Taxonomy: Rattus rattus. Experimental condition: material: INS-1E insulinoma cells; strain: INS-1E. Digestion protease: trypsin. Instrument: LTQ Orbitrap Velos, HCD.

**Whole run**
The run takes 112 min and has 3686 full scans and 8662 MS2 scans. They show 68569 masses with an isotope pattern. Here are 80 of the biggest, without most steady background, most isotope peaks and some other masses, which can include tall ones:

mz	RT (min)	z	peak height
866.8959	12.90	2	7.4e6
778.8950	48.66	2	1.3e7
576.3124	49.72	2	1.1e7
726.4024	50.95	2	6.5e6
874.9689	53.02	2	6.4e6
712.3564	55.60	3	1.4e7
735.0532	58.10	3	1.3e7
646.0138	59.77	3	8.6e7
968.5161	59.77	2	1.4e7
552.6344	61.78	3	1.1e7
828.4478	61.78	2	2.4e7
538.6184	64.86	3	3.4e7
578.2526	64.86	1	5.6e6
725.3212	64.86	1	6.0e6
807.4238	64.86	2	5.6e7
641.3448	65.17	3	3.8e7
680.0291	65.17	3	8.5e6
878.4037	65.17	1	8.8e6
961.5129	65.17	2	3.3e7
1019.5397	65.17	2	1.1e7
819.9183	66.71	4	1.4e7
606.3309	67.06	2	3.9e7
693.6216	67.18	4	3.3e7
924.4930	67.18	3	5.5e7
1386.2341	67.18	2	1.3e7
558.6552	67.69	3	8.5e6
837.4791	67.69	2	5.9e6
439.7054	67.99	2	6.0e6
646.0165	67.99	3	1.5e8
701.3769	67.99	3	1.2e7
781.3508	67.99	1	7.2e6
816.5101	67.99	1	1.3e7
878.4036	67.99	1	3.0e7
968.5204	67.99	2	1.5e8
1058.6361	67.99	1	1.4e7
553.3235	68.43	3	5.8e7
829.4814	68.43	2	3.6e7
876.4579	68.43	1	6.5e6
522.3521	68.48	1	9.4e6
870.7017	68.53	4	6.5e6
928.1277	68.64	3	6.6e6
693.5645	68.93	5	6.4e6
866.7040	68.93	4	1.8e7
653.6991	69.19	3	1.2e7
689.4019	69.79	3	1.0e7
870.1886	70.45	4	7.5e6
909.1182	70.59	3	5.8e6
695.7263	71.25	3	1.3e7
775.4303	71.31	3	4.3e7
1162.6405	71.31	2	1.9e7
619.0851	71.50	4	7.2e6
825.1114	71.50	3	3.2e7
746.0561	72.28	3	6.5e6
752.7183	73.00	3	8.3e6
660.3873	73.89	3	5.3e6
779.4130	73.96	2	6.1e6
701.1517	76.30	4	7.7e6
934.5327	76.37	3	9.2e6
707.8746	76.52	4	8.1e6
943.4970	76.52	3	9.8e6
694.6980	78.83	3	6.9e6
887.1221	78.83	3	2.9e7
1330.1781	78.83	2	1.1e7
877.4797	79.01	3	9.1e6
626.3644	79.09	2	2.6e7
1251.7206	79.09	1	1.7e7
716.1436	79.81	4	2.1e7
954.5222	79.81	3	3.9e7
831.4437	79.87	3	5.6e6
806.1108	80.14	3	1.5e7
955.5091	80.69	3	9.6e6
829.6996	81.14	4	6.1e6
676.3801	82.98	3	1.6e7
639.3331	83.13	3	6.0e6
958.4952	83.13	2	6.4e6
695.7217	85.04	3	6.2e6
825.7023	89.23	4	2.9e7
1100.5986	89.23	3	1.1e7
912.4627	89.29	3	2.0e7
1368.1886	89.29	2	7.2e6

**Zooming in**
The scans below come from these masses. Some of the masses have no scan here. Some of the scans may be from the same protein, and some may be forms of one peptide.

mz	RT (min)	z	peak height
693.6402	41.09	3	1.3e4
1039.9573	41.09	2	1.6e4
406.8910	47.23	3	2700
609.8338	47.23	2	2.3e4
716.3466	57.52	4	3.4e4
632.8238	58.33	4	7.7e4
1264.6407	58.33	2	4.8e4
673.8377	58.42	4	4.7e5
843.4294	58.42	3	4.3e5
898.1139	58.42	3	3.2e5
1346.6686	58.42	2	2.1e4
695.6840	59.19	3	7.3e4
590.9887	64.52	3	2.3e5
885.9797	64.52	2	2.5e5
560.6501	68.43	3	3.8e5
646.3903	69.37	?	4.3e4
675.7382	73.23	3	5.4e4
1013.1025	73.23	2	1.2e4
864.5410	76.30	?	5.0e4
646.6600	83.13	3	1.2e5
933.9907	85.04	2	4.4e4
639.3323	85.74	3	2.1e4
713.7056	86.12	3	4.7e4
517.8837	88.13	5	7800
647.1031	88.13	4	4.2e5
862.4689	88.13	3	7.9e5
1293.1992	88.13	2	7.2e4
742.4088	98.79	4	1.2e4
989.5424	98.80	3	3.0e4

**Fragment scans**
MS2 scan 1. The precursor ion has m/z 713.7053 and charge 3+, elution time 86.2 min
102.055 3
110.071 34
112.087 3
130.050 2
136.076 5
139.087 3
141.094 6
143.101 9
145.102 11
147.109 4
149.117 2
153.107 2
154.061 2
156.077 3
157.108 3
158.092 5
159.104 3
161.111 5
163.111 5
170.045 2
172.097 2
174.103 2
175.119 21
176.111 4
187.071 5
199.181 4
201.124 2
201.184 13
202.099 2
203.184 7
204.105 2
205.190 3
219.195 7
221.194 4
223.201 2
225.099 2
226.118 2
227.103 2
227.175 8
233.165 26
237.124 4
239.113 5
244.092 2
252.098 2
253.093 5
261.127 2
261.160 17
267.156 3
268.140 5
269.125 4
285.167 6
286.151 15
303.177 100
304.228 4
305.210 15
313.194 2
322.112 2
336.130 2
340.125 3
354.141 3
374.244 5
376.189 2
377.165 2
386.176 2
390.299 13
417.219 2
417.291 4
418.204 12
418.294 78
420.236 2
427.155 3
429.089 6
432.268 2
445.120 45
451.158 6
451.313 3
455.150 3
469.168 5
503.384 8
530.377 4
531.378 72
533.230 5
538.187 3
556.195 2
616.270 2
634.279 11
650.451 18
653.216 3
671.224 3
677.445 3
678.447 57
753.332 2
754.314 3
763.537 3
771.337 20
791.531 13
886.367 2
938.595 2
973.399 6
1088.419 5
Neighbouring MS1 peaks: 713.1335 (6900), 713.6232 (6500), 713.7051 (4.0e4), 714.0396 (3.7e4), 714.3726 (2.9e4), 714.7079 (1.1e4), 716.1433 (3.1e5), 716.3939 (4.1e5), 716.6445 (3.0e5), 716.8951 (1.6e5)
Peak identities: 175.12 is y1+ +R; 303.18 is y2+ +Q; 418.20 is y3+ +N[Deamidated]; 533.23 is y4+ +D; 634.28 is y5+ +T; 771.34 is y6+ +H; 386.18 is y6++; 886.37 is y7+ +D; 973.40 is y8+ +S; 1088.42 is y9+ +D; 418.29 is b1+ +[iTRAQ8plex]-I; 531.38 is b2+ +L; 678.45 is b3+ +F; 791.53 is b4+ +I; 938.60 is b5+ +F; 157.11 is y1-H2O+; 158.09 is y1-NH3+; 285.17 is y2-H2O+; 286.15 is y2-NH3+; 616.27 is y5-H2O+; 753.33 is y6-H2O+; 754.31 is y6-NH3+; 377.17 is y6-H2O++; 390.30 is a1+; 503.38 is a2+; 650.45 is a3+; 763.54 is a4+; 225.10 is int DH-CO; 233.17 is int LF-CO; 239.11 is int HT; 244.09 is int N[Deamidated]Q; 253.09 is int DH; 261.16 is int LF; 322.11 is int SDH-H2O; 336.13 is int DHT-H2O; 340.13 is int SDH; 354.14 is int DHT; 374.24 is int LFI; 376.19 is int FID; 455.15 is int DSDH; 469.17 is int DHTD; 110.07 is immonium H; 112.09 is immonium R-NH3; 305.21 is intact tag
Potential peptides:
* [iTRAQ8plex]-ILFIFIDSDHTDN[Deamidated]QR: 0.99
Protein: Protein disulfide-isomerase (P4hb, P04785, Rattus norvegicus)

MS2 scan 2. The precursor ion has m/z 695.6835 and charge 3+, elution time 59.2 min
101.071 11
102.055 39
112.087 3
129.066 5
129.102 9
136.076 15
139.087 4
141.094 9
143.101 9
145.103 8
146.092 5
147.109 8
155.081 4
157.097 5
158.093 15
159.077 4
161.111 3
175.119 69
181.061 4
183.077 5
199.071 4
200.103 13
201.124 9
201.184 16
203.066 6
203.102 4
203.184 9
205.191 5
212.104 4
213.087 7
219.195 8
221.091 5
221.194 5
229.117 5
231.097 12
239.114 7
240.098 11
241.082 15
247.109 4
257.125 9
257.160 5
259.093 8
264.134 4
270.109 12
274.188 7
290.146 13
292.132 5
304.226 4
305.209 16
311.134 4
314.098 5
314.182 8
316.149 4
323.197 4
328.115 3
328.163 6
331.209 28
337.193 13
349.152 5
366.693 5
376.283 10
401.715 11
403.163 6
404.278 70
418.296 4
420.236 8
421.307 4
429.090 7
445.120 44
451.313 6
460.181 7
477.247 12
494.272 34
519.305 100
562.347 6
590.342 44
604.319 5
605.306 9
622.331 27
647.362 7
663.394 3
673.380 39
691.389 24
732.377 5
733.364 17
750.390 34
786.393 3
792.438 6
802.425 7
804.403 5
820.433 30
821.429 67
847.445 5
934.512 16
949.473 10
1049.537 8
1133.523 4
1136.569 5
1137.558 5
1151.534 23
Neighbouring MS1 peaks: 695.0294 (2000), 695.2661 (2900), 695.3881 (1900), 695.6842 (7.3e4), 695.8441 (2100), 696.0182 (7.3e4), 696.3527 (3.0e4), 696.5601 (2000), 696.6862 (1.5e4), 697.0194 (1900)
Peak identities: 175.12 is y1+ +R; 274.19 is y2+ +V; 331.21 is y3+ +G; 494.27 is y4+ +Y; 622.33 is y5+ +Q; 750.39 is y6+ +Q; 821.43 is y7+ +A; 934.51 is y8+ +L; 1049.54 is y9+ +D; 1136.57 is y10+ +S; 404.28 is b1+ +[iTRAQ8plex]-V; 519.31 is b2+ +D; 590.34 is b3+ +A; 691.39 is b4+ +T; 820.43 is b5+ +E; 949.47 is b6+ +E; 1151.53 is b8+ +SD; 158.09 is y1-NH3+; 257.16 is y2-NH3+; 314.18 is y3-NH3+; 477.25 is y4-NH3+; 605.31 is y5-NH3+; 733.36 is y6-NH3+; 804.40 is y7-NH3+; 673.38 is b4-H2O+; 802.43 is b5-H2O+; 1133.52 is b8-H2O+; 376.28 is a1+; 562.35 is a3+; 663.39 is a4+; 792.44 is a5+; 129.10 is int GV-CO; 157.10 is int GV; 200.10 is int AQ; 201.12 is int DL-CO; 203.07 is int SD; 203.10 is int TE-CO; 213.09 is int TE-H2O; 221.09 is int YG; 229.12 is int DL; 231.10 is int TE; 241.08 is int EE-H2O; 257.13 is int QQ; 259.09 is int EE; 264.13 is int QY-CO; 292.13 is int QY; 316.15 is int SDL; 328.16 is int AQQ; 349.15 is int QYG; 101.07 is immonium Q; 102.06 is immonium E; 112.09 is immonium R-NH3; 136.08 is immonium Y; 305.21 is intact tag; 1137.56 is y10+ isotope
Potential peptides:
* [iTRAQ8plex]-VDATEESDLAQQYGVR: 0.99
Protein: Protein disulfide-isomerase (P4hb, P04785, Rattus norvegicus)

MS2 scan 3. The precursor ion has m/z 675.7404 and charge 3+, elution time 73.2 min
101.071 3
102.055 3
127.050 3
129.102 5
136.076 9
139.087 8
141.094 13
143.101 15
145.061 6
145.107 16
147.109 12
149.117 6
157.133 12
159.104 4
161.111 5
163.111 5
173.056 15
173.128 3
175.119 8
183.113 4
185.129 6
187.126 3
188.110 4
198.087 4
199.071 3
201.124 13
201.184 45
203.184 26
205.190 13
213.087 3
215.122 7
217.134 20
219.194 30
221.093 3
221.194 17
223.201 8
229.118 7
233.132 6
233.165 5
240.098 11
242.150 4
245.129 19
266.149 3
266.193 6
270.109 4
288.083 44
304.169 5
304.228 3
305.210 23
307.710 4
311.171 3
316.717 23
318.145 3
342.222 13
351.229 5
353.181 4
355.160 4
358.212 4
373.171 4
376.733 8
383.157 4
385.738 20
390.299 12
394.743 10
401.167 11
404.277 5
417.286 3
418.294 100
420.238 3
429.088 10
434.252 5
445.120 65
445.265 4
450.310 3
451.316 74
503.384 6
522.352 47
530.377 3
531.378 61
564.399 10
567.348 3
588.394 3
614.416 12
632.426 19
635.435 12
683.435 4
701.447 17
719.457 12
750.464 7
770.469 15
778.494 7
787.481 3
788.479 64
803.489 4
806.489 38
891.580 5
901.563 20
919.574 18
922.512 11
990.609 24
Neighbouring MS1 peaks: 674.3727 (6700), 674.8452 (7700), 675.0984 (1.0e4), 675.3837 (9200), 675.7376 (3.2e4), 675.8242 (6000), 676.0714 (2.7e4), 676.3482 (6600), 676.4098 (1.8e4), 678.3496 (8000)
Peak identities: 451.32 is y1+ +K[iTRAQ8plex]; 522.35 is y2+ +A; 635.44 is y3+ +L; 750.46 is y4+ +D; 922.51 is y6+ +N[Deamidated]G; 418.29 is b1+ +[iTRAQ8plex]-I; 531.38 is b2+ +L; 632.43 is b3+ +T; 719.46 is b4+ +S; 806.49 is b5+ +S; 919.57 is b6+ +L; 990.61 is b7+ +A; 614.42 is b3-H2O+; 701.45 is b4-H2O+; 788.48 is b5-H2O+; 901.56 is b6-H2O+; 390.30 is a1+; 503.38 is a2+; 778.49 is a5+; 891.58 is a6+; 145.06 is int N[Deamidated]G-CO; 157.13 is int LA-CO; 173.06 is int N[Deamidated]G; 173.13 is int SL-CO; 183.11 is int SL-H2O; 185.13 is int LA; 201.12 is int SL; 229.12 is int LN[Deamidated]; 288.08 is int N[Deamidated]GD; 401.17 is int LN[Deamidated]GD; 305.21 is intact tag
Potential peptides:
* [iTRAQ8plex]-ILTSSLALN[Deamidated]GDLAK[iTRAQ8plex]: 0.90
Protein: Tankyrase 1 binding protein 1 (Tnks1bp1, D3ZF26, Rattus norvegicus)

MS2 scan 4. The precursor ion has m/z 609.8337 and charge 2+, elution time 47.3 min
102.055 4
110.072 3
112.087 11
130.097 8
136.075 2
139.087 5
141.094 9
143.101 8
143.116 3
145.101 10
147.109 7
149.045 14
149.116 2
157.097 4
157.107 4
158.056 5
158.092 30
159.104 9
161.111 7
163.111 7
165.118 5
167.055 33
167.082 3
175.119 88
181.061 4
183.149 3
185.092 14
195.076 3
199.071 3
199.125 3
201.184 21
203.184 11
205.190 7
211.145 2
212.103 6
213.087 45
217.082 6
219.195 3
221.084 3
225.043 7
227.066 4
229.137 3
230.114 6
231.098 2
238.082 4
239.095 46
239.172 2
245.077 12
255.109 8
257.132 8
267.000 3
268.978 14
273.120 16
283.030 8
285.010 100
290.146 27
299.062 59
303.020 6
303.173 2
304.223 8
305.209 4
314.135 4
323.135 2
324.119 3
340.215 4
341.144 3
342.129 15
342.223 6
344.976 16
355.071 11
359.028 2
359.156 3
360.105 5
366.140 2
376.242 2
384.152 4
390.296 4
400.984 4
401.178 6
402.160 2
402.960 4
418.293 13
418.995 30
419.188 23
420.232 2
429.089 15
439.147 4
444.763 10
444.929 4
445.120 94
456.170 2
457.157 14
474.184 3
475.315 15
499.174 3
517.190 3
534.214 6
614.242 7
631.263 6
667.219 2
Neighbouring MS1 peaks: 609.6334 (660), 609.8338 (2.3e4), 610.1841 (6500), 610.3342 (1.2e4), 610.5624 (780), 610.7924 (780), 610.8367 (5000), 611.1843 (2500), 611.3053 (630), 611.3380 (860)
Peak identities: 175.12 is y1+ +R; 290.15 is y2+ +D; 419.19 is y3+ +E; 534.21 is y4+ +D; 631.26 is y5+ +P; 418.29 is b1+ +[iTRAQ8plex]-L; 475.32 is b2+ +G; 157.11 is y1-H2O+; 158.09 is y1-NH3+; 273.12 is y2-NH3+; 401.18 is y3-H2O+; 402.16 is y3-NH3+; 517.19 is y4-NH3+; 614.24 is y5-NH3+; 390.30 is a1+; 324.12 is int PDE-H2O; 342.13 is int PDE; 360.11 is int DED; 457.16 is int PDED; 102.06 is immonium E; 112.09 is immonium R-NH3; 305.21 is intact tag
Potential peptides:
* [iTRAQ8plex]-LGLPDEDR: 0.99
Protein: Chloride channel CLIC-like protein 1 (Clcc1, Q9WU61, Rattus norvegicus)

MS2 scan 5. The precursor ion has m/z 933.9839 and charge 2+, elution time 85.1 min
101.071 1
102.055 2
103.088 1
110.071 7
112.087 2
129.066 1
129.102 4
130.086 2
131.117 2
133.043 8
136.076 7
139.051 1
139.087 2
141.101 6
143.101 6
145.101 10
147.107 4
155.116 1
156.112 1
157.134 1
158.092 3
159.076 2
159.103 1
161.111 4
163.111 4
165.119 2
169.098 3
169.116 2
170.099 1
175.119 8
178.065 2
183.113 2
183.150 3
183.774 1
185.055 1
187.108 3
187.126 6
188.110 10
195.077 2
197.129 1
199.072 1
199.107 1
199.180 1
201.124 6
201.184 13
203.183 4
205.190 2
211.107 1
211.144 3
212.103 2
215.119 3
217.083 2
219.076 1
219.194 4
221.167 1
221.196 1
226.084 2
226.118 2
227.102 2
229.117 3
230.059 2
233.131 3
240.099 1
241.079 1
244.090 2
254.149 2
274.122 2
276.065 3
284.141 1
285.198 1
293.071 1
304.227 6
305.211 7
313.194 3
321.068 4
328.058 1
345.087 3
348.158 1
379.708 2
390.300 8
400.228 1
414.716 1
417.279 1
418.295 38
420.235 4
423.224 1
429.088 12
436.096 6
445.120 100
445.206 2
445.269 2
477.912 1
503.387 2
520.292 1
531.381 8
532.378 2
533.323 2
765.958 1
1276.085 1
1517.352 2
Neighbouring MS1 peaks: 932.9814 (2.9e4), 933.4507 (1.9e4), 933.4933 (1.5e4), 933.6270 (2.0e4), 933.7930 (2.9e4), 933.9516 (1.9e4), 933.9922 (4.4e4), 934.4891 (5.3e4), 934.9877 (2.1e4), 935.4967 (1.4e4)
Peak identities: none
Potential peptides: no confident match

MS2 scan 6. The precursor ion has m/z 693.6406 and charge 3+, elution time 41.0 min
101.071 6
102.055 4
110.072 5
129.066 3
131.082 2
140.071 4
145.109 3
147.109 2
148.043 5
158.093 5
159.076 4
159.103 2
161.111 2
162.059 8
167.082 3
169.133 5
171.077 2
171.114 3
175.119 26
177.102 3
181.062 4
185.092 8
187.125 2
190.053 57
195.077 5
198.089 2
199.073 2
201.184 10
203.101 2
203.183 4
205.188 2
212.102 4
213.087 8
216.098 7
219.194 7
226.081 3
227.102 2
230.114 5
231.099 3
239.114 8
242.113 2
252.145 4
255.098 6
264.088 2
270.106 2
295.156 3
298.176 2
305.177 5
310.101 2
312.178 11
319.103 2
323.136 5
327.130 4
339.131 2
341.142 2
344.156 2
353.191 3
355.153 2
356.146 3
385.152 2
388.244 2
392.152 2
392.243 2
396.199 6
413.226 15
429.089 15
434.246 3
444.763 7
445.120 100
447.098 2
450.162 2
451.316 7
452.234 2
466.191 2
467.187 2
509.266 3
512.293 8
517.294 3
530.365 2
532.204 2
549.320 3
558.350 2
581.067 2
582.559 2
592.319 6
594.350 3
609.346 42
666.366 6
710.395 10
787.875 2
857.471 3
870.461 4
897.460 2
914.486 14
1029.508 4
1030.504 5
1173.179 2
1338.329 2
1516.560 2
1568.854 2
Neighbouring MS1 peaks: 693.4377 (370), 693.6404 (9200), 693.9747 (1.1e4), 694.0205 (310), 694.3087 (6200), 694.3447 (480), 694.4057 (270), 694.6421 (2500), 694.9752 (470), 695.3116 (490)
Peak identities: 175.12 is y1+ +R; 312.18 is y2+ +H; 413.23 is y3+ +T; 512.29 is y4+ +V; 609.35 is y5+ +P; 305.18 is y5++; 710.40 is y6+ +T; 857.47 is y7+ +F; 914.49 is y8+ +G; 1029.51 is y9+ +D; 190.05 is b1+ +[Acetyl]-M[Oxidation]; 158.09 is y1-NH3+; 396.20 is y3-NH3+; 592.32 is y5-NH3+; 897.46 is y8-NH3+; 255.10 is b2-CH4SO+; 356.15 is b3-CH4SO+; 162.06 is a1+; 392.15 is a3+; 298.18 is int TPV; 344.16 is int TQN; 101.07 is immonium Q; 102.06 is immonium E; 110.07 is immonium H; 1030.50 is y9+ isotope
Potential peptides:
* [Acetyl]-M[Oxidation]ETQNTGTEDGFTPVTHR: 0.99
Protein: RNA-binding protein PNO1 (Pno1, Q6VBQ8, Rattus norvegicus)

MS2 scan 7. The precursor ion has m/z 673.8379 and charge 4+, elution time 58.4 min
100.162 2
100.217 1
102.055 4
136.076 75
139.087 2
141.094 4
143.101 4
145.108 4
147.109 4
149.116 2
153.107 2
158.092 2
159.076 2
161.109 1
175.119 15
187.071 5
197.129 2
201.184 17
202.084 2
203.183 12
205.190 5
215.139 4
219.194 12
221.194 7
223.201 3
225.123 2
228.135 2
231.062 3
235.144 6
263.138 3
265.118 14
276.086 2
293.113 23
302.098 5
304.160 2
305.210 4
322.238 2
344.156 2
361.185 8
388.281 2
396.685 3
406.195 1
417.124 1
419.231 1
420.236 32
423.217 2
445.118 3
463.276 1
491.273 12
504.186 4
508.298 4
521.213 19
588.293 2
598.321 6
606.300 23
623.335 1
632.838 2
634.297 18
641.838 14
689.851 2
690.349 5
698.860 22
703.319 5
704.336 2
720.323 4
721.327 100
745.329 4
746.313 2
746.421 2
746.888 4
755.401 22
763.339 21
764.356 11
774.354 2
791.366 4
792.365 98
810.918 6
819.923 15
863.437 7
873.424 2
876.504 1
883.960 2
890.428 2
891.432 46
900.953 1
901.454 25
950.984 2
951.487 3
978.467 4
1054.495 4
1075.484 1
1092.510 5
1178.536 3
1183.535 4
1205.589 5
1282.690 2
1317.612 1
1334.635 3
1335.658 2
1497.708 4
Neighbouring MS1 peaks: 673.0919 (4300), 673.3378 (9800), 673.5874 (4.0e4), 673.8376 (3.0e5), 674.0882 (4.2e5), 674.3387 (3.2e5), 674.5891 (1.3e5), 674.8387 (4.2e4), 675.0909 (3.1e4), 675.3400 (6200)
Peak identities: 175.12 is y1+ +R; 304.16 is y2+ +E; 361.19 is y3+ +G; 521.21 is y4+ +C[Carbamidomethyl]; 634.30 is y5+ +L; 763.34 is y6+ +E; 598.32 is y7++ +K[iTRAQ8plex]; 641.84 is y8++ +S; 698.86 is y9++ +N; 755.40 is y10++ +L; 819.92 is y11++ +E; 901.45 is y12++ +Y; 950.98 is y13++ +V; 420.24 is b1+ +[iTRAQ8plex]-D; 491.27 is b2+ +A; 606.30 is b3+ +D; 721.33 is b4+ +D; 792.37 is b5+ +A; 891.43 is b6+ +V; 1054.50 is b7+ +Y; 1183.54 is b8+ +E; 1497.71 is b11+ +LNS; 158.09 is y1-NH3+; 344.16 is y3-NH3+; 504.19 is y4-NH3+; 745.33 is y6-H2O+; 746.31 is y6-NH3+; 632.84 is y8-H2O++; 689.85 is y9-H2O++; 690.35 is y9-NH3++; 746.89 is y10-NH3++; 810.92 is y11-H2O++; 588.29 is b3-H2O+; 703.32 is b4-H2O+; 774.35 is b5-H2O+; 873.42 is b6-H2O+; 463.28 is a2+; 863.44 is a6+; 159.08 is int AD-CO; 187.07 is int AD; 202.08 is int NS; 228.14 is int LN; 231.06 is int DD; 235.14 is int VY-CO; 263.14 is int VY; 265.12 is int YE-CO; 293.11 is int YE; 302.10 is int ADD; 406.20 is int YEL; 102.06 is immonium E; 136.08 is immonium Y; 305.21 is intact tag; 951.49 is y13++ isotope
Potential peptides:
* [iTRAQ8plex]-DADDAVYELNSK[iTRAQ8plex]ELC[Carbamidomethyl]GER: 0.99
Protein: Serine/arginine-rich splicing factor 6 (Srsf6, G3V6S8, Rattus norvegicus)

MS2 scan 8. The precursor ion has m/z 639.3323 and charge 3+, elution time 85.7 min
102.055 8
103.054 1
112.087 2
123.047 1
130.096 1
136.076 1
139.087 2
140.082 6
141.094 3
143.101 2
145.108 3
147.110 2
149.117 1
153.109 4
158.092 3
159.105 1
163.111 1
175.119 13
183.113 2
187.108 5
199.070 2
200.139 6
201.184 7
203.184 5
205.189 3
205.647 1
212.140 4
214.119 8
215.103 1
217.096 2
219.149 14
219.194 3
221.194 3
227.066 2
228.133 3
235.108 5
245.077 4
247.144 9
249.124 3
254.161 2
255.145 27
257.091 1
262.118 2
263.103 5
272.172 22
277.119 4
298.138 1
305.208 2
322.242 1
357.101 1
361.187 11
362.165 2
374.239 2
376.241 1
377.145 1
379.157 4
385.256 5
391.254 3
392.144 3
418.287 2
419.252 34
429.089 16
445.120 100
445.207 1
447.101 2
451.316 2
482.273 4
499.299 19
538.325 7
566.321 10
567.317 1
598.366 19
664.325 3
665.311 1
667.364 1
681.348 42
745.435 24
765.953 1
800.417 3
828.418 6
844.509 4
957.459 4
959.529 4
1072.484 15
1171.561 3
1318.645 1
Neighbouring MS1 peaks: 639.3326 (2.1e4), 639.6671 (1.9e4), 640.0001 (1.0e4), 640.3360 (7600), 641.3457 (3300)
Peak identities: 175.12 is y1+ +R; 272.17 is y2+ +P; 385.26 is y3+ +I; 499.30 is y4+ +N; 598.37 is y5+ +V; 745.44 is y6+ +F; 844.51 is y7+ +V; 959.53 is y8+ +D; 419.25 is b1+ +[iTRAQ8plex]-N; 566.32 is b2+ +F; 681.35 is b3+ +D; 828.42 is b4+ +F; 957.46 is b5+ +E; 1072.48 is b6+ +D; 1171.56 is b7+ +V; 158.09 is y1-NH3+; 254.16 is y2-H2O+; 255.15 is y2-NH3+; 482.27 is y4-NH3+; 664.33 is b3-NH3+; 538.33 is a2+; 800.42 is a4+; 187.11 is int DV-CO; 200.14 is int NI-CO; 214.12 is int VN; 215.10 is int DV; 219.15 is int VF-CO; 227.07 is int ED-H2O; 228.13 is int NI; 235.11 is int FD-CO; 245.08 is int ED; 247.14 is int VF; 249.12 is int FE-CO; 263.10 is int FD; 277.12 is int FE; 361.19 is int FVN; 362.17 is int DVF; 392.14 is int DFE; 102.06 is immonium E; 112.09 is immonium R-NH3; 305.21 is intact tag; 567.32 is b2+ isotope
Potential peptides:
* [iTRAQ8plex]-NFDFEDVFVNIPR: 0.99
Protein: NADH dehydrogenase [ubiquinone] 1 alpha subcomplex subunit 9, mitochondrial (Ndufa9, Q5BK63, Rattus norvegicus)

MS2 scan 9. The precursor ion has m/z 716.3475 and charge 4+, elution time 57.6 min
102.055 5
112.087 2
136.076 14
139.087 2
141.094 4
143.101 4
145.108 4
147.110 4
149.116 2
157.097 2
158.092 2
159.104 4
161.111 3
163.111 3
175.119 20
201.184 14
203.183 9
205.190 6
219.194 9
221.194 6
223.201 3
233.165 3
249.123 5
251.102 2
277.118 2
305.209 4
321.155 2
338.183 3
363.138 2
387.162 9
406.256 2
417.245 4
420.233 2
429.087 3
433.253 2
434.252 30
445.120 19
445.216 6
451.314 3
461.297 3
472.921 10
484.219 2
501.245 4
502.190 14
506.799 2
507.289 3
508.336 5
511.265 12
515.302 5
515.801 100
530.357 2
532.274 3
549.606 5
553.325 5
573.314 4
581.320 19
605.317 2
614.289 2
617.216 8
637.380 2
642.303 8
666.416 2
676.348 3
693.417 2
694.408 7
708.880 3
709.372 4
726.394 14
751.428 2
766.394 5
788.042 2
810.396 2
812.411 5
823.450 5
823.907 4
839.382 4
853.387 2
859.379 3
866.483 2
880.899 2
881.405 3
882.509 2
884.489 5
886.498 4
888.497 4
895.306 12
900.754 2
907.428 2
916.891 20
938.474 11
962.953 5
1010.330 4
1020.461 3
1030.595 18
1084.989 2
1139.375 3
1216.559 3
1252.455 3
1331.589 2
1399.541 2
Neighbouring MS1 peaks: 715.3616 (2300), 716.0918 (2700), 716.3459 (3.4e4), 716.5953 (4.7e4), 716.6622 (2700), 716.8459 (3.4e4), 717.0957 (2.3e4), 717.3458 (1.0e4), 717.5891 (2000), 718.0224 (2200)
Peak identities: 175.12 is y1+ +R; 338.18 is y2+ +Y; 501.25 is y3+ +Y; 1030.60 is y5+ +PK[iTRAQ8plex]; 515.80 is y5++; 573.31 is y6++ +D; 708.88 is y8++ +RD; 472.92 is y8+++; 766.39 is y9++ +D; 511.27 is y9+++; 823.91 is y10++ +D; 549.61 is y10+++; 962.95 is y12++ +YD; 642.30 is y12+++; 1020.46 is y13++ +D; 1084.99 is y14++ +E; 434.25 is b1+ +[iTRAQ8plex]-E; 581.32 is b2+ +F; 694.41 is b3+ +L; 823.45 is b4+ +E; 938.47 is b5+ +D; 1216.56 is b7+ +YD; 1331.59 is b8+ +D; 859.38 is b11++ +DRD; 916.89 is b12++ +D; 788.04 is b14+++ +PK[iTRAQ8plex]; 158.09 is y1-NH3+; 321.16 is y2-NH3+; 484.22 is y3-NH3+; 507.29 is y5-NH3++; 406.26 is a1+; 553.33 is a2+; 666.42 is a3+; 387.16 is int DDR; 502.19 is int DDDR; 530.36 is int PK[iTRAQ8plex]; 693.42 is int PK[iTRAQ8plex]Y; 102.06 is immonium E; 112.09 is immonium R-NH3; 136.08 is immonium Y; 305.21 is intact tag; 709.37 is y8++ isotope
Potential peptides:
* [iTRAQ8plex]-EFLEDYDDDRDDPK[iTRAQ8plex]YYR: 0.99
Protein: RNA-binding protein 25 (Rbm25, A0A8I6GMR5, Rattus norvegicus)

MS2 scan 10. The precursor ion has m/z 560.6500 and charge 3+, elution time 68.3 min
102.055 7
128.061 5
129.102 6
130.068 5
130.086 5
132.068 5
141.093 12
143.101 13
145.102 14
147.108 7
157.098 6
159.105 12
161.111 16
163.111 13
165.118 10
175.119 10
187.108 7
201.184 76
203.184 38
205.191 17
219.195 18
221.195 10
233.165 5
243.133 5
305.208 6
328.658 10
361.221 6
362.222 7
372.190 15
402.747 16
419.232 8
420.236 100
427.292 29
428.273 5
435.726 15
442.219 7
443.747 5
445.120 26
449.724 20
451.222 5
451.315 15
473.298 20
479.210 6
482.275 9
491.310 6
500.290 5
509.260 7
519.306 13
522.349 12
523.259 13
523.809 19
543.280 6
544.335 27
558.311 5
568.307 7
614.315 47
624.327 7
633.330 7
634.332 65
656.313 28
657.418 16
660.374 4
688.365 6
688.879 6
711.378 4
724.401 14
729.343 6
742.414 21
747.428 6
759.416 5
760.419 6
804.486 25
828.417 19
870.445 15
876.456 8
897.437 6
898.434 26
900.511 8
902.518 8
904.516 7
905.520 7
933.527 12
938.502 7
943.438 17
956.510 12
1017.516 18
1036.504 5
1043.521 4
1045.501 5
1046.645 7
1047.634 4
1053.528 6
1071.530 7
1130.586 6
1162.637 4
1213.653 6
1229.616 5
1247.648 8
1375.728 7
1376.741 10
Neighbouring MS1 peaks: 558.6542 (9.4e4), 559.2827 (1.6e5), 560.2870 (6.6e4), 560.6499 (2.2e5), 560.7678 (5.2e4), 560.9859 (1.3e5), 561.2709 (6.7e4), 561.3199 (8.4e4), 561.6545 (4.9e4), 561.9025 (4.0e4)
Peak identities: none
Potential peptides: not identified

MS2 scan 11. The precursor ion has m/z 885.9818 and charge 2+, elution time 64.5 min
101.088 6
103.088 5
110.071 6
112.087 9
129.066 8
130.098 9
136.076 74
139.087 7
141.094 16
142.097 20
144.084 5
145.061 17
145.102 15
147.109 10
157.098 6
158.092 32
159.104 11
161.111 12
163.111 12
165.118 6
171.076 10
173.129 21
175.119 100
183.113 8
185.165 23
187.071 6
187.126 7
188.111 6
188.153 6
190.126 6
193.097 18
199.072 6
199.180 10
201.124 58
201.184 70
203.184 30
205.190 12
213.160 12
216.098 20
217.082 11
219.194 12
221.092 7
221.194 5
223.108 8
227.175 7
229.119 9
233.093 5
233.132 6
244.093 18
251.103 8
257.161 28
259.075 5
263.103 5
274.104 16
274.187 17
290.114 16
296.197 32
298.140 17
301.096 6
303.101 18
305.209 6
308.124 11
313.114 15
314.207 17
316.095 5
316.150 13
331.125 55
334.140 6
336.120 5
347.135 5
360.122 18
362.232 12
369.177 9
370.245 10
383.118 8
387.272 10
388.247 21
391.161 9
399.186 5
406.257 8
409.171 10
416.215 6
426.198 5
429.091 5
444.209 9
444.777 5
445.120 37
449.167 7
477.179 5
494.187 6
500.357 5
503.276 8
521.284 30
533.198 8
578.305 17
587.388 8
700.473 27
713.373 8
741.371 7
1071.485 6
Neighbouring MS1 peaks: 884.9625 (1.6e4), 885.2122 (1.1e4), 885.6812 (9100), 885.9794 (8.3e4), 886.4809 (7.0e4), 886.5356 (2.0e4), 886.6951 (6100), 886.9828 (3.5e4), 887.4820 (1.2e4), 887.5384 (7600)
Peak identities: 175.12 is y1+ +R; 274.19 is y2+ +V; 387.27 is y3+ +I; 500.36 is y4+ +I; 587.39 is y5+ +S; 700.47 is y6+ +I; 406.26 is b1+ +[iTRAQ8plex]-T; 521.28 is b2+ +D; 578.31 is b3+ +G; 741.37 is b4+ +Y; 1071.49 is b8+; 158.09 is y1-NH3+; 257.16 is y2-NH3+; 370.25 is y3-NH3+; 503.28 is b2-H2O+; 713.37 is a4+; 216.10 is int SGA; 244.09 is int GAD; 290.11 is int GYS-H2O; 296.20 is int ISI-H2O; 298.14 is int DIS-H2O; 308.12 is int GYS; 314.21 is int ISI; 316.15 is int DIS; 331.13 is int SGAD; 336.12 is int DGY; 112.09 is immonium R-NH3; 136.08 is immonium Y; 305.21 is intact tag
Potential peptides:
* [iTRAQ8plex]-TDGYSGADISIIVR: 0.99
Protein: Vacuolar protein sorting 4 homolog B (Vps4b, A0ABK0L781, Rattus norvegicus)

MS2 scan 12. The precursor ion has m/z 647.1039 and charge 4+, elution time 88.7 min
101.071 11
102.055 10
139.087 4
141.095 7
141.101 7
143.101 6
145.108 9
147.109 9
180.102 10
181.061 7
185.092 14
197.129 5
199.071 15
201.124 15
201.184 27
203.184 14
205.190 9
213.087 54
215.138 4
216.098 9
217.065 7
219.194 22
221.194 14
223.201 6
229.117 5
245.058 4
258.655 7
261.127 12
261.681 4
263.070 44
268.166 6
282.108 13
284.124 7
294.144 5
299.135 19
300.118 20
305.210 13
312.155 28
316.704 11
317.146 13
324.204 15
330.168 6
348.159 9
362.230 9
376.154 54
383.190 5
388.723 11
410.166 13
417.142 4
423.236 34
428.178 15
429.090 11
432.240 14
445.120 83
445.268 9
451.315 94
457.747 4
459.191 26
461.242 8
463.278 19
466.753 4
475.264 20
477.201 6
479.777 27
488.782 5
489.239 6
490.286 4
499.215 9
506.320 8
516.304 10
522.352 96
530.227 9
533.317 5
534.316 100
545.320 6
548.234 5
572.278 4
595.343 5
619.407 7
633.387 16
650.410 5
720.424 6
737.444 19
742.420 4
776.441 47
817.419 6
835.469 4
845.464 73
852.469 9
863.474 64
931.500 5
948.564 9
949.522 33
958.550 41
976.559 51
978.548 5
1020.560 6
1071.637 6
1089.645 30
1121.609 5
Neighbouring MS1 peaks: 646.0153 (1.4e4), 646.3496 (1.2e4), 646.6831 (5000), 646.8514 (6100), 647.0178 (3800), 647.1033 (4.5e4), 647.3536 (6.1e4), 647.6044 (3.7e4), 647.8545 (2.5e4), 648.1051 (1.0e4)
Peak identities: 451.32 is y1+ +K[iTRAQ8plex]; 522.35 is y2+ +A; 261.68 is y2++; 650.41 is y3+ +Q; 737.44 is y4+ +S; 852.47 is y5+ +D; 949.52 is y6+ +P; 475.26 is y6++; 1020.56 is y7+ +A; 1121.61 is y8+ +T; 362.23 is b1+ +[iTRAQ8plex]-G; 463.28 is b2+ +T; 534.32 is b3+ +A; 776.44 is b5+ +LE; 863.47 is b6+ +S; 976.56 is b7+ +L; 1089.65 is b8+ +I; 633.39 is y3-NH3+; 720.42 is y4-NH3+; 931.50 is y6-H2O+; 466.75 is y6-NH3++; 445.27 is b2-H2O+; 516.30 is b3-H2O+; 845.46 is b6-H2O+; 958.55 is b7-H2O+; 1071.64 is b8-H2O+; 506.32 is a3+; 835.47 is a6+; 948.56 is a7+; 185.09 is int PD-CO; 197.13 is int IT-H2O; 201.12 is int SL; 213.09 is int PD; 215.14 is int IT; 216.10 is int SQ; 229.12 is int DI; 261.13 is int IM[Oxidation]; 263.07 is int M[Oxidation]D; 282.11 is int PDS-H2O; 284.12 is int APD; 300.12 is int PDS; 312.16 is int LES-H2O; 330.17 is int LES; 376.15 is int IM[Oxidation]D; 428.18 is int PDSQ; 461.24 is int SLIM[Oxidation]; 477.20 is int M[Oxidation]DIT; 489.24 is int LIM[Oxidation]D; 499.22 is int PDSQA; 101.07 is immonium Q; 102.06 is immonium E; 305.21 is intact tag
Potential peptides:
* [iTRAQ8plex]-GTALESLIM[Oxidation]DITAPDSQAK[iTRAQ8plex]: 0.99
Protein: Microtubule-actin cross-linking factor 1 (Macf1, D3ZHV2, Rattus norvegicus)

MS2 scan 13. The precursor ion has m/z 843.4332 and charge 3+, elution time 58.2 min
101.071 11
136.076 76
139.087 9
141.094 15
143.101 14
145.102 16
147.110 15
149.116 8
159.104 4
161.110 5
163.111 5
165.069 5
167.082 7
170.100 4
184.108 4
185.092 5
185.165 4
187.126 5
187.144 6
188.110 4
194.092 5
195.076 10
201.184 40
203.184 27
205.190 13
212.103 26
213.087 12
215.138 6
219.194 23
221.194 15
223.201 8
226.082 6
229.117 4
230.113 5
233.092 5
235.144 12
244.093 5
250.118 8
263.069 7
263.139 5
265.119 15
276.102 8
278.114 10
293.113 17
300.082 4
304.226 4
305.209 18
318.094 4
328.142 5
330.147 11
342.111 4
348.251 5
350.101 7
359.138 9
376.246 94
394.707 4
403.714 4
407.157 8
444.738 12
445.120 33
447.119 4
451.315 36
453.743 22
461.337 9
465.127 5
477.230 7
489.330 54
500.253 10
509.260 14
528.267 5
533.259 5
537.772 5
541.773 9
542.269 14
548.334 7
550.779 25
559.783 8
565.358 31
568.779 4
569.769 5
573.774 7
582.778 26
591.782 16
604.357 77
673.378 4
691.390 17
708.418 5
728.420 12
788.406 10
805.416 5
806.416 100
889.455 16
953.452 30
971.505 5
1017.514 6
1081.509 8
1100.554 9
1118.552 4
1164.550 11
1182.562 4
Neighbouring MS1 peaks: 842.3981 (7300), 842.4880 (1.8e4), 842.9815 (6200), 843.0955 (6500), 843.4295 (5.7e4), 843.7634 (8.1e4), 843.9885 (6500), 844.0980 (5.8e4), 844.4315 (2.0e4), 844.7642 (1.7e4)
Peak identities: 451.32 is y1+ +K[iTRAQ8plex]; 565.36 is y2+ +N; 728.42 is y3+ +Y; 971.51 is y5+ +EN; 376.25 is b1+ +[iTRAQ8plex]-A; 489.33 is b2+ +L; 604.36 is b3+ +D; 691.39 is b4+ +S; 806.42 is b5+ +D; 953.45 is b6+ +M[Oxidation]; 1081.51 is b7+ +Q; 1182.56 is b8+ +T; 548.33 is y2-NH3+; 673.38 is b4-H2O+; 889.46 is b6-CH4SO+; 1017.51 is b7-CH4SO+; 1118.55 is b8-CH4SO+; 1164.55 is b8-H2O+; 348.25 is a1+; 461.34 is a2+; 187.14 is int TL-CO; 212.10 is int QT-H2O; 215.14 is int TL; 226.08 is int EN-H2O; 229.12 is int LD; 230.11 is int QT; 235.14 is int VY-CO; 244.09 is int EN; 250.12 is int NY-CO; 263.07 is int DM[Oxidation]; 263.14 is int VY; 265.12 is int YE-CO; 276.10 is int M[Oxidation]Q; 278.11 is int NY; 293.11 is int YE; 300.08 is int DSD-H2O; 318.09 is int DSD; 350.10 is int SDM[Oxidation]; 407.16 is int YEN; 465.13 is int DSDM[Oxidation]; 101.07 is immonium Q; 136.08 is immonium Y; 305.21 is intact tag
Potential peptides:
* [iTRAQ8plex]-ALDSDM[Oxidation]QTLVYENYNK[iTRAQ8plex]: 0.99
Protein: Vacuolar protein sorting-associated protein 51 homolog (Vps51, A6HZC7, Rattus norvegicus)

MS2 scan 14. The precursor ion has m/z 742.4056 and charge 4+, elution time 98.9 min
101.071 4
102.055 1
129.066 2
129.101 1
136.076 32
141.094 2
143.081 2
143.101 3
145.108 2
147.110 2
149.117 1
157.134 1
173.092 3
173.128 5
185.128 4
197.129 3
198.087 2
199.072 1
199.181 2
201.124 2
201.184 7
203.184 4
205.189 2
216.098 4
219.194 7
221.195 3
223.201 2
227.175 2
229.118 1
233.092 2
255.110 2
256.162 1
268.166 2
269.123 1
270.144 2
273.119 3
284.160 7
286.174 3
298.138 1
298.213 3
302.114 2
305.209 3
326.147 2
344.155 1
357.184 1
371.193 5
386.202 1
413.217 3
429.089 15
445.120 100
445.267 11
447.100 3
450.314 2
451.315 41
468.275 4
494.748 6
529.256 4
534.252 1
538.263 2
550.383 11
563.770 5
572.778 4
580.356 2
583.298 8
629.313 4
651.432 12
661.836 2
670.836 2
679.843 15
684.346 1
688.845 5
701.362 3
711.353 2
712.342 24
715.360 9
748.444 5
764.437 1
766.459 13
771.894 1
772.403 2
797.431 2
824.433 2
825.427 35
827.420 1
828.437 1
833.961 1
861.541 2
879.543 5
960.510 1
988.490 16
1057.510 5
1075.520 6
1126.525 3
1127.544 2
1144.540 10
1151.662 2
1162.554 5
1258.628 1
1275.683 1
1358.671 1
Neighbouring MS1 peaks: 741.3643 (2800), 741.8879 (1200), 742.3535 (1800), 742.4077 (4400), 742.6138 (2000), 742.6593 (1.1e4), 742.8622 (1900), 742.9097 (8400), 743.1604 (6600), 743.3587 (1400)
Peak identities: 451.32 is y1+ +K[iTRAQ8plex]; 550.38 is y2+ +V; 651.43 is y3+ +T; 766.46 is y4+ +D; 879.54 is y5+ +L; 1151.66 is y8+ +GSQ; 468.28 is b1+ +[iTRAQ8plex]-Y; 583.30 is b2+ +D; 712.34 is b3+ +E; 825.43 is b4+ +L; 988.49 is b5+ +Y; 1075.52 is b6+ +S; 1162.55 is b7+ +S; 748.44 is y4-H2O+; 1057.51 is b6-H2O+; 1144.54 is b7-H2O+; 1358.67 is b9-H2O+; 684.35 is a3+; 797.43 is a4+; 129.07 is int AG; 143.08 is int AA; 157.13 is int AL-CO; 173.09 is int TA; 173.13 is int SL-CO; 185.13 is int AL; 198.09 is int SQ-H2O; 199.18 is int LL-CO; 201.12 is int SL; 216.10 is int SQ; 227.18 is int LL; 229.12 is int LD; 255.11 is int GSQ-H2O; 256.16 is int LAA; 268.17 is int LTA-H2O; 273.12 is int GSQ; 286.17 is int LTA; 298.21 is int ALL; 344.16 is int AGSQ; 386.20 is int GSQL; 101.07 is immonium Q; 102.06 is immonium E; 136.08 is immonium Y; 305.21 is intact tag
Potential peptides:
* [iTRAQ8plex]-YDELYSSLTALLAAGSQLDTVK[iTRAQ8plex]: 0.99
Protein: E3 ubiquitin-protein ligase UBR4 (Ubr4, Q2TL32, Rattus norvegicus)

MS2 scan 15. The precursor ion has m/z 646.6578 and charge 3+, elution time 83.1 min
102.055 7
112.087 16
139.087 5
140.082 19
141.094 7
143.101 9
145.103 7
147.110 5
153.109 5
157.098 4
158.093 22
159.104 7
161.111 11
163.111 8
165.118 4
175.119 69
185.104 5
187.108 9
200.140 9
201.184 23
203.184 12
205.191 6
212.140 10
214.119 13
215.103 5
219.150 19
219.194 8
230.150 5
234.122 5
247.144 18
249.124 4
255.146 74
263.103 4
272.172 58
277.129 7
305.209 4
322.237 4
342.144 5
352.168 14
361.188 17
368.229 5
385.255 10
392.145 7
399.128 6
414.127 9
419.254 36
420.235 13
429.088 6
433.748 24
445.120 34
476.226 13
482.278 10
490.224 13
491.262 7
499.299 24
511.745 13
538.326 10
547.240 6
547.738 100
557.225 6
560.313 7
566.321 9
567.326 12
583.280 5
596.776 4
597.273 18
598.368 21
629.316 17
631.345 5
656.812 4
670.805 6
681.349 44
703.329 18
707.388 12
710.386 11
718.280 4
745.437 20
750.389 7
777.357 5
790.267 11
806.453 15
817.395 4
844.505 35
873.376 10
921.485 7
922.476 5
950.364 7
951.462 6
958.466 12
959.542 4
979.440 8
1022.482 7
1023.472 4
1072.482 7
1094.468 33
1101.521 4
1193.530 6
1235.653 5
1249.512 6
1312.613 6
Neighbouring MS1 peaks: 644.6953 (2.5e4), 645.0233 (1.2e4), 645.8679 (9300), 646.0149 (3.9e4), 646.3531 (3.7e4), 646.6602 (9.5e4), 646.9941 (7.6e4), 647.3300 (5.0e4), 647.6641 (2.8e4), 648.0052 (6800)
Relative to scan 8, the neutral mass is about 21.98 Da heavier. Shared peaks include that scan's y1+, y2+, y3+, y4+, y5+, y6+, y7+ and y8+. Shifted by that mass: scan 8's b3+ to 703.33, b5+ to 979.44, b6+ to 1094.47, b7+ to 1193.53.
Peak identities: 175.12 is y1+ +R; 272.17 is y2+ +P; 385.26 is y3+ +I; 499.30 is y4+ +N; 598.37 is y5+ +V; 745.44 is y6+ +F; 844.51 is y7+ +V; 959.54 is y8+ +D; 1235.65 is y10+ +FE; 419.25 is b1+ +[iTRAQ8plex]-N; 566.32 is b2+ +F; 703.33 is b3+ +D[Cation:Na]; 979.44 is b5+ +FE; 1094.47 is b6+ +D; 1193.53 is b7+ +V; 158.09 is y1-NH3+; 255.15 is y2-NH3+; 368.23 is y3-NH3+; 482.28 is y4-NH3+; 538.33 is a2+; 951.46 is a5+; 361.19 is int FVN; 392.15 is int FED; 414.13 is int D[Cation:Na]FE; 102.06 is immonium E; 112.09 is immonium R-NH3; 305.21 is intact tag
Potential peptides:
* [iTRAQ8plex]-NFDFEDVFVNIPR + a sodium ion in place of a proton (+21.982 Da) (site open): 0.90
Protein: NADH dehydrogenase [ubiquinone] 1 alpha subcomplex subunit 9, mitochondrial (Ndufa9, Q5BK63, Rattus norvegicus)

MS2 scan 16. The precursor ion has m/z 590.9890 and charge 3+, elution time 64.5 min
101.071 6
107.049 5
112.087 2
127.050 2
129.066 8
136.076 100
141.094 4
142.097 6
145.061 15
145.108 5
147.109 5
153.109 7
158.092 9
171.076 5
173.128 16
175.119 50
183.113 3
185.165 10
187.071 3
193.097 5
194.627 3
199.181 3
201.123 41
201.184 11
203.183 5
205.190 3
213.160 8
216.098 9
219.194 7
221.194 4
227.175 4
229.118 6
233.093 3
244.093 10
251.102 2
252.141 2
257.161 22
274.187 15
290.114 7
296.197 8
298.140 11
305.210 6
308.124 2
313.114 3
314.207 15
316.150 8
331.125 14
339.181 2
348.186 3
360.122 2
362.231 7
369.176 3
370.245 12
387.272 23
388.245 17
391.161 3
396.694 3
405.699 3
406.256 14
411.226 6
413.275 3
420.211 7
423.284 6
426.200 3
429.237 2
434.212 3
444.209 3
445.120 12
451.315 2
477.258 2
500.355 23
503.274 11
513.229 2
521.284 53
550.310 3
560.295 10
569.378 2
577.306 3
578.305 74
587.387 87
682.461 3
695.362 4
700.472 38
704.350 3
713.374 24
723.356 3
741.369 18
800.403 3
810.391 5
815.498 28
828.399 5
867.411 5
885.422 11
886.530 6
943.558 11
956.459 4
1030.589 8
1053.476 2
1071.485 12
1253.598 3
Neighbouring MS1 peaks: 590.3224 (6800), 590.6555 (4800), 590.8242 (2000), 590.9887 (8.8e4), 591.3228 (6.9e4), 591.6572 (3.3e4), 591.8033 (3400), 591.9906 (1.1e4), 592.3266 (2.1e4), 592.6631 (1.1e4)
Same neutral mass as scan 11, at another charge and at about the same time. Recurring here: that scan's b4+, b8+, y1+, y2+, y3+, y4+, y5+ and y6+.
Peak identities: 175.12 is y1+ +R; 274.19 is y2+ +V; 387.27 is y3+ +I; 500.36 is y4+ +I; 587.39 is y5+ +S; 700.47 is y6+ +I; 815.50 is y7+ +D; 886.53 is y8+ +A; 943.56 is y9+ +G; 1030.59 is y10+ +S; 406.26 is b1+ +[iTRAQ8plex]-T; 521.28 is b2+ +D; 578.31 is b3+ +G; 741.37 is b4+ +Y; 828.40 is b5+ +S; 885.42 is b6+ +G; 956.46 is b7+ +A; 1071.49 is b8+ +D; 158.09 is y1-NH3+; 257.16 is y2-NH3+; 370.25 is y3-NH3+; 569.38 is y5-H2O+; 682.46 is y6-H2O+; 503.27 is b2-H2O+; 560.30 is b3-H2O+; 723.36 is b4-H2O+; 810.39 is b5-H2O+; 867.41 is b6-H2O+; 1053.48 is b8-H2O+; 1253.60 is b10-H2O+; 550.31 is a3+; 713.37 is a4+; 800.40 is a5+; 101.07 is int GA-CO; 127.05 is int SG-H2O; 129.07 is int GA; 145.06 is int SG; 173.13 is int IS-CO; 183.11 is int IS-H2O; 185.17 is int IV-CO; 187.07 is int AD; 199.18 is int II-CO; 201.12 is int IS; 213.16 is int IV; 216.10 is int SGA; 227.18 is int II; 229.12 is int DI; 233.09 is int YS-H2O; 244.09 is int GAD; 251.10 is int YS; 290.11 is int GYS-H2O; 296.20 is int ISI-H2O; 298.14 is int DIS-H2O; 308.12 is int GYS; 314.21 is int ISI; 316.15 is int DIS; 331.13 is int SGAD; 413.28 is int SIIV; 429.24 is int DISI; 112.09 is immonium R-NH3; 136.08 is immonium Y; 305.21 is intact tag
Potential peptides:
* [iTRAQ8plex]-TDGYSGADISIIVR: 0.99
Protein: Vacuolar protein sorting 4 homolog B (Vps4b, A0ABK0L781, Rattus norvegicus)

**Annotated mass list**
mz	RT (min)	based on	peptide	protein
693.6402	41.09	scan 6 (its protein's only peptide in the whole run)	[Acetyl]-M[Oxidation]ETQNTGTEDGFTPVTHR	Pno1 (rests on one peptide)
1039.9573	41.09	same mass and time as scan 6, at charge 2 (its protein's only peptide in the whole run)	[Acetyl]-M[Oxidation]ETQNTGTEDGFTPVTHR	Pno1 (rests on one peptide)
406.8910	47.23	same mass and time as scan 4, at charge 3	[iTRAQ8plex]-LGLPDEDR	Clcc1
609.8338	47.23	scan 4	[iTRAQ8plex]-LGLPDEDR	Clcc1
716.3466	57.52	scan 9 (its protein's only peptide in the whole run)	[iTRAQ8plex]-EFLEDYDDDRDDPK[iTRAQ8plex]YYR	Rbm25 (rests on one peptide)
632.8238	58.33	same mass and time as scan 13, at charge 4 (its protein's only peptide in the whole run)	[iTRAQ8plex]-ALDSDM[Oxidation]QTLVYENYNK[iTRAQ8plex]	Vps51 (rests on one peptide)
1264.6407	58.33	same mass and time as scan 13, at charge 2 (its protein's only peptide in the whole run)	[iTRAQ8plex]-ALDSDM[Oxidation]QTLVYENYNK[iTRAQ8plex]	Vps51 (rests on one peptide)
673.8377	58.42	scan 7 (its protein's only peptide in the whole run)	[iTRAQ8plex]-DADDAVYELNSK[iTRAQ8plex]ELC[Carbamidomethyl]GER	Srsf6 (rests on one peptide)
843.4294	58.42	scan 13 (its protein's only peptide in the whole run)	[iTRAQ8plex]-ALDSDM[Oxidation]QTLVYENYNK[iTRAQ8plex]	Vps51 (rests on one peptide)
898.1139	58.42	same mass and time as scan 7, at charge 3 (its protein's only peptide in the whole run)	[iTRAQ8plex]-DADDAVYELNSK[iTRAQ8plex]ELC[Carbamidomethyl]GER	Srsf6 (rests on one peptide)
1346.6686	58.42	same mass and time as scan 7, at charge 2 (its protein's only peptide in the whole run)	[iTRAQ8plex]-DADDAVYELNSK[iTRAQ8plex]ELC[Carbamidomethyl]GER	Srsf6 (rests on one peptide)
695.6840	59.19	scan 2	[iTRAQ8plex]-VDATEESDLAQQYGVR	P4hb
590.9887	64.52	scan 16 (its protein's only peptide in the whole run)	[iTRAQ8plex]-TDGYSGADISIIVR	Vps4b (rests on one peptide)
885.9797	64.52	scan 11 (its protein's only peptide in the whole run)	[iTRAQ8plex]-TDGYSGADISIIVR	Vps4b (rests on one peptide)
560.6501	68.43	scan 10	unknown	-
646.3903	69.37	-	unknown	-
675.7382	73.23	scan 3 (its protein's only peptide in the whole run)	[iTRAQ8plex]-ILTSSLALN[Deamidated]GDLAK[iTRAQ8plex]	Tnks1bp1 (rests on one peptide)
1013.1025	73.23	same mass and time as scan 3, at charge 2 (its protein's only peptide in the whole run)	[iTRAQ8plex]-ILTSSLALN[Deamidated]GDLAK[iTRAQ8plex]	Tnks1bp1 (rests on one peptide)
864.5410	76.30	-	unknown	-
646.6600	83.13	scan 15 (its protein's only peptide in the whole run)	[iTRAQ8plex]-NFDFEDVFVNIPR plus a sodium ion in place of a proton (+21.982 Da), site not determined	Ndufa9 (rests on one peptide)
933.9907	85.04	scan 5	unknown	-
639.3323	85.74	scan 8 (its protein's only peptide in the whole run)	[iTRAQ8plex]-NFDFEDVFVNIPR	Ndufa9 (rests on one peptide)
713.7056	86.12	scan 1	[iTRAQ8plex]-ILFIFIDSDHTDN[Deamidated]QR	P4hb
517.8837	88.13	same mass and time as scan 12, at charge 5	[iTRAQ8plex]-GTALESLIM[Oxidation]DITAPDSQAK[iTRAQ8plex]	Macf1
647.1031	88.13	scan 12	[iTRAQ8plex]-GTALESLIM[Oxidation]DITAPDSQAK[iTRAQ8plex]	Macf1
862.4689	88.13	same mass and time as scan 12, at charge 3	[iTRAQ8plex]-GTALESLIM[Oxidation]DITAPDSQAK[iTRAQ8plex]	Macf1
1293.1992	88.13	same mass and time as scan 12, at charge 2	[iTRAQ8plex]-GTALESLIM[Oxidation]DITAPDSQAK[iTRAQ8plex]	Macf1
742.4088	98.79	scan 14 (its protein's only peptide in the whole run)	[iTRAQ8plex]-YDELYSSLTALLAAGSQLDTVK[iTRAQ8plex]	Ubr4 (rests on one peptide)
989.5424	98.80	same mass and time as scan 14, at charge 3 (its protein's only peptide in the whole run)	[iTRAQ8plex]-YDELYSSLTALLAAGSQLDTVK[iTRAQ8plex]	Ubr4 (rests on one peptide)

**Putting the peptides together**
- Scans 1 and 2: 2 peptides of Protein disulfide-isomerase (P4hb, P04785, Rattus norvegicus). These scans cover residues 84-99 and 288-302 of its 509 residues.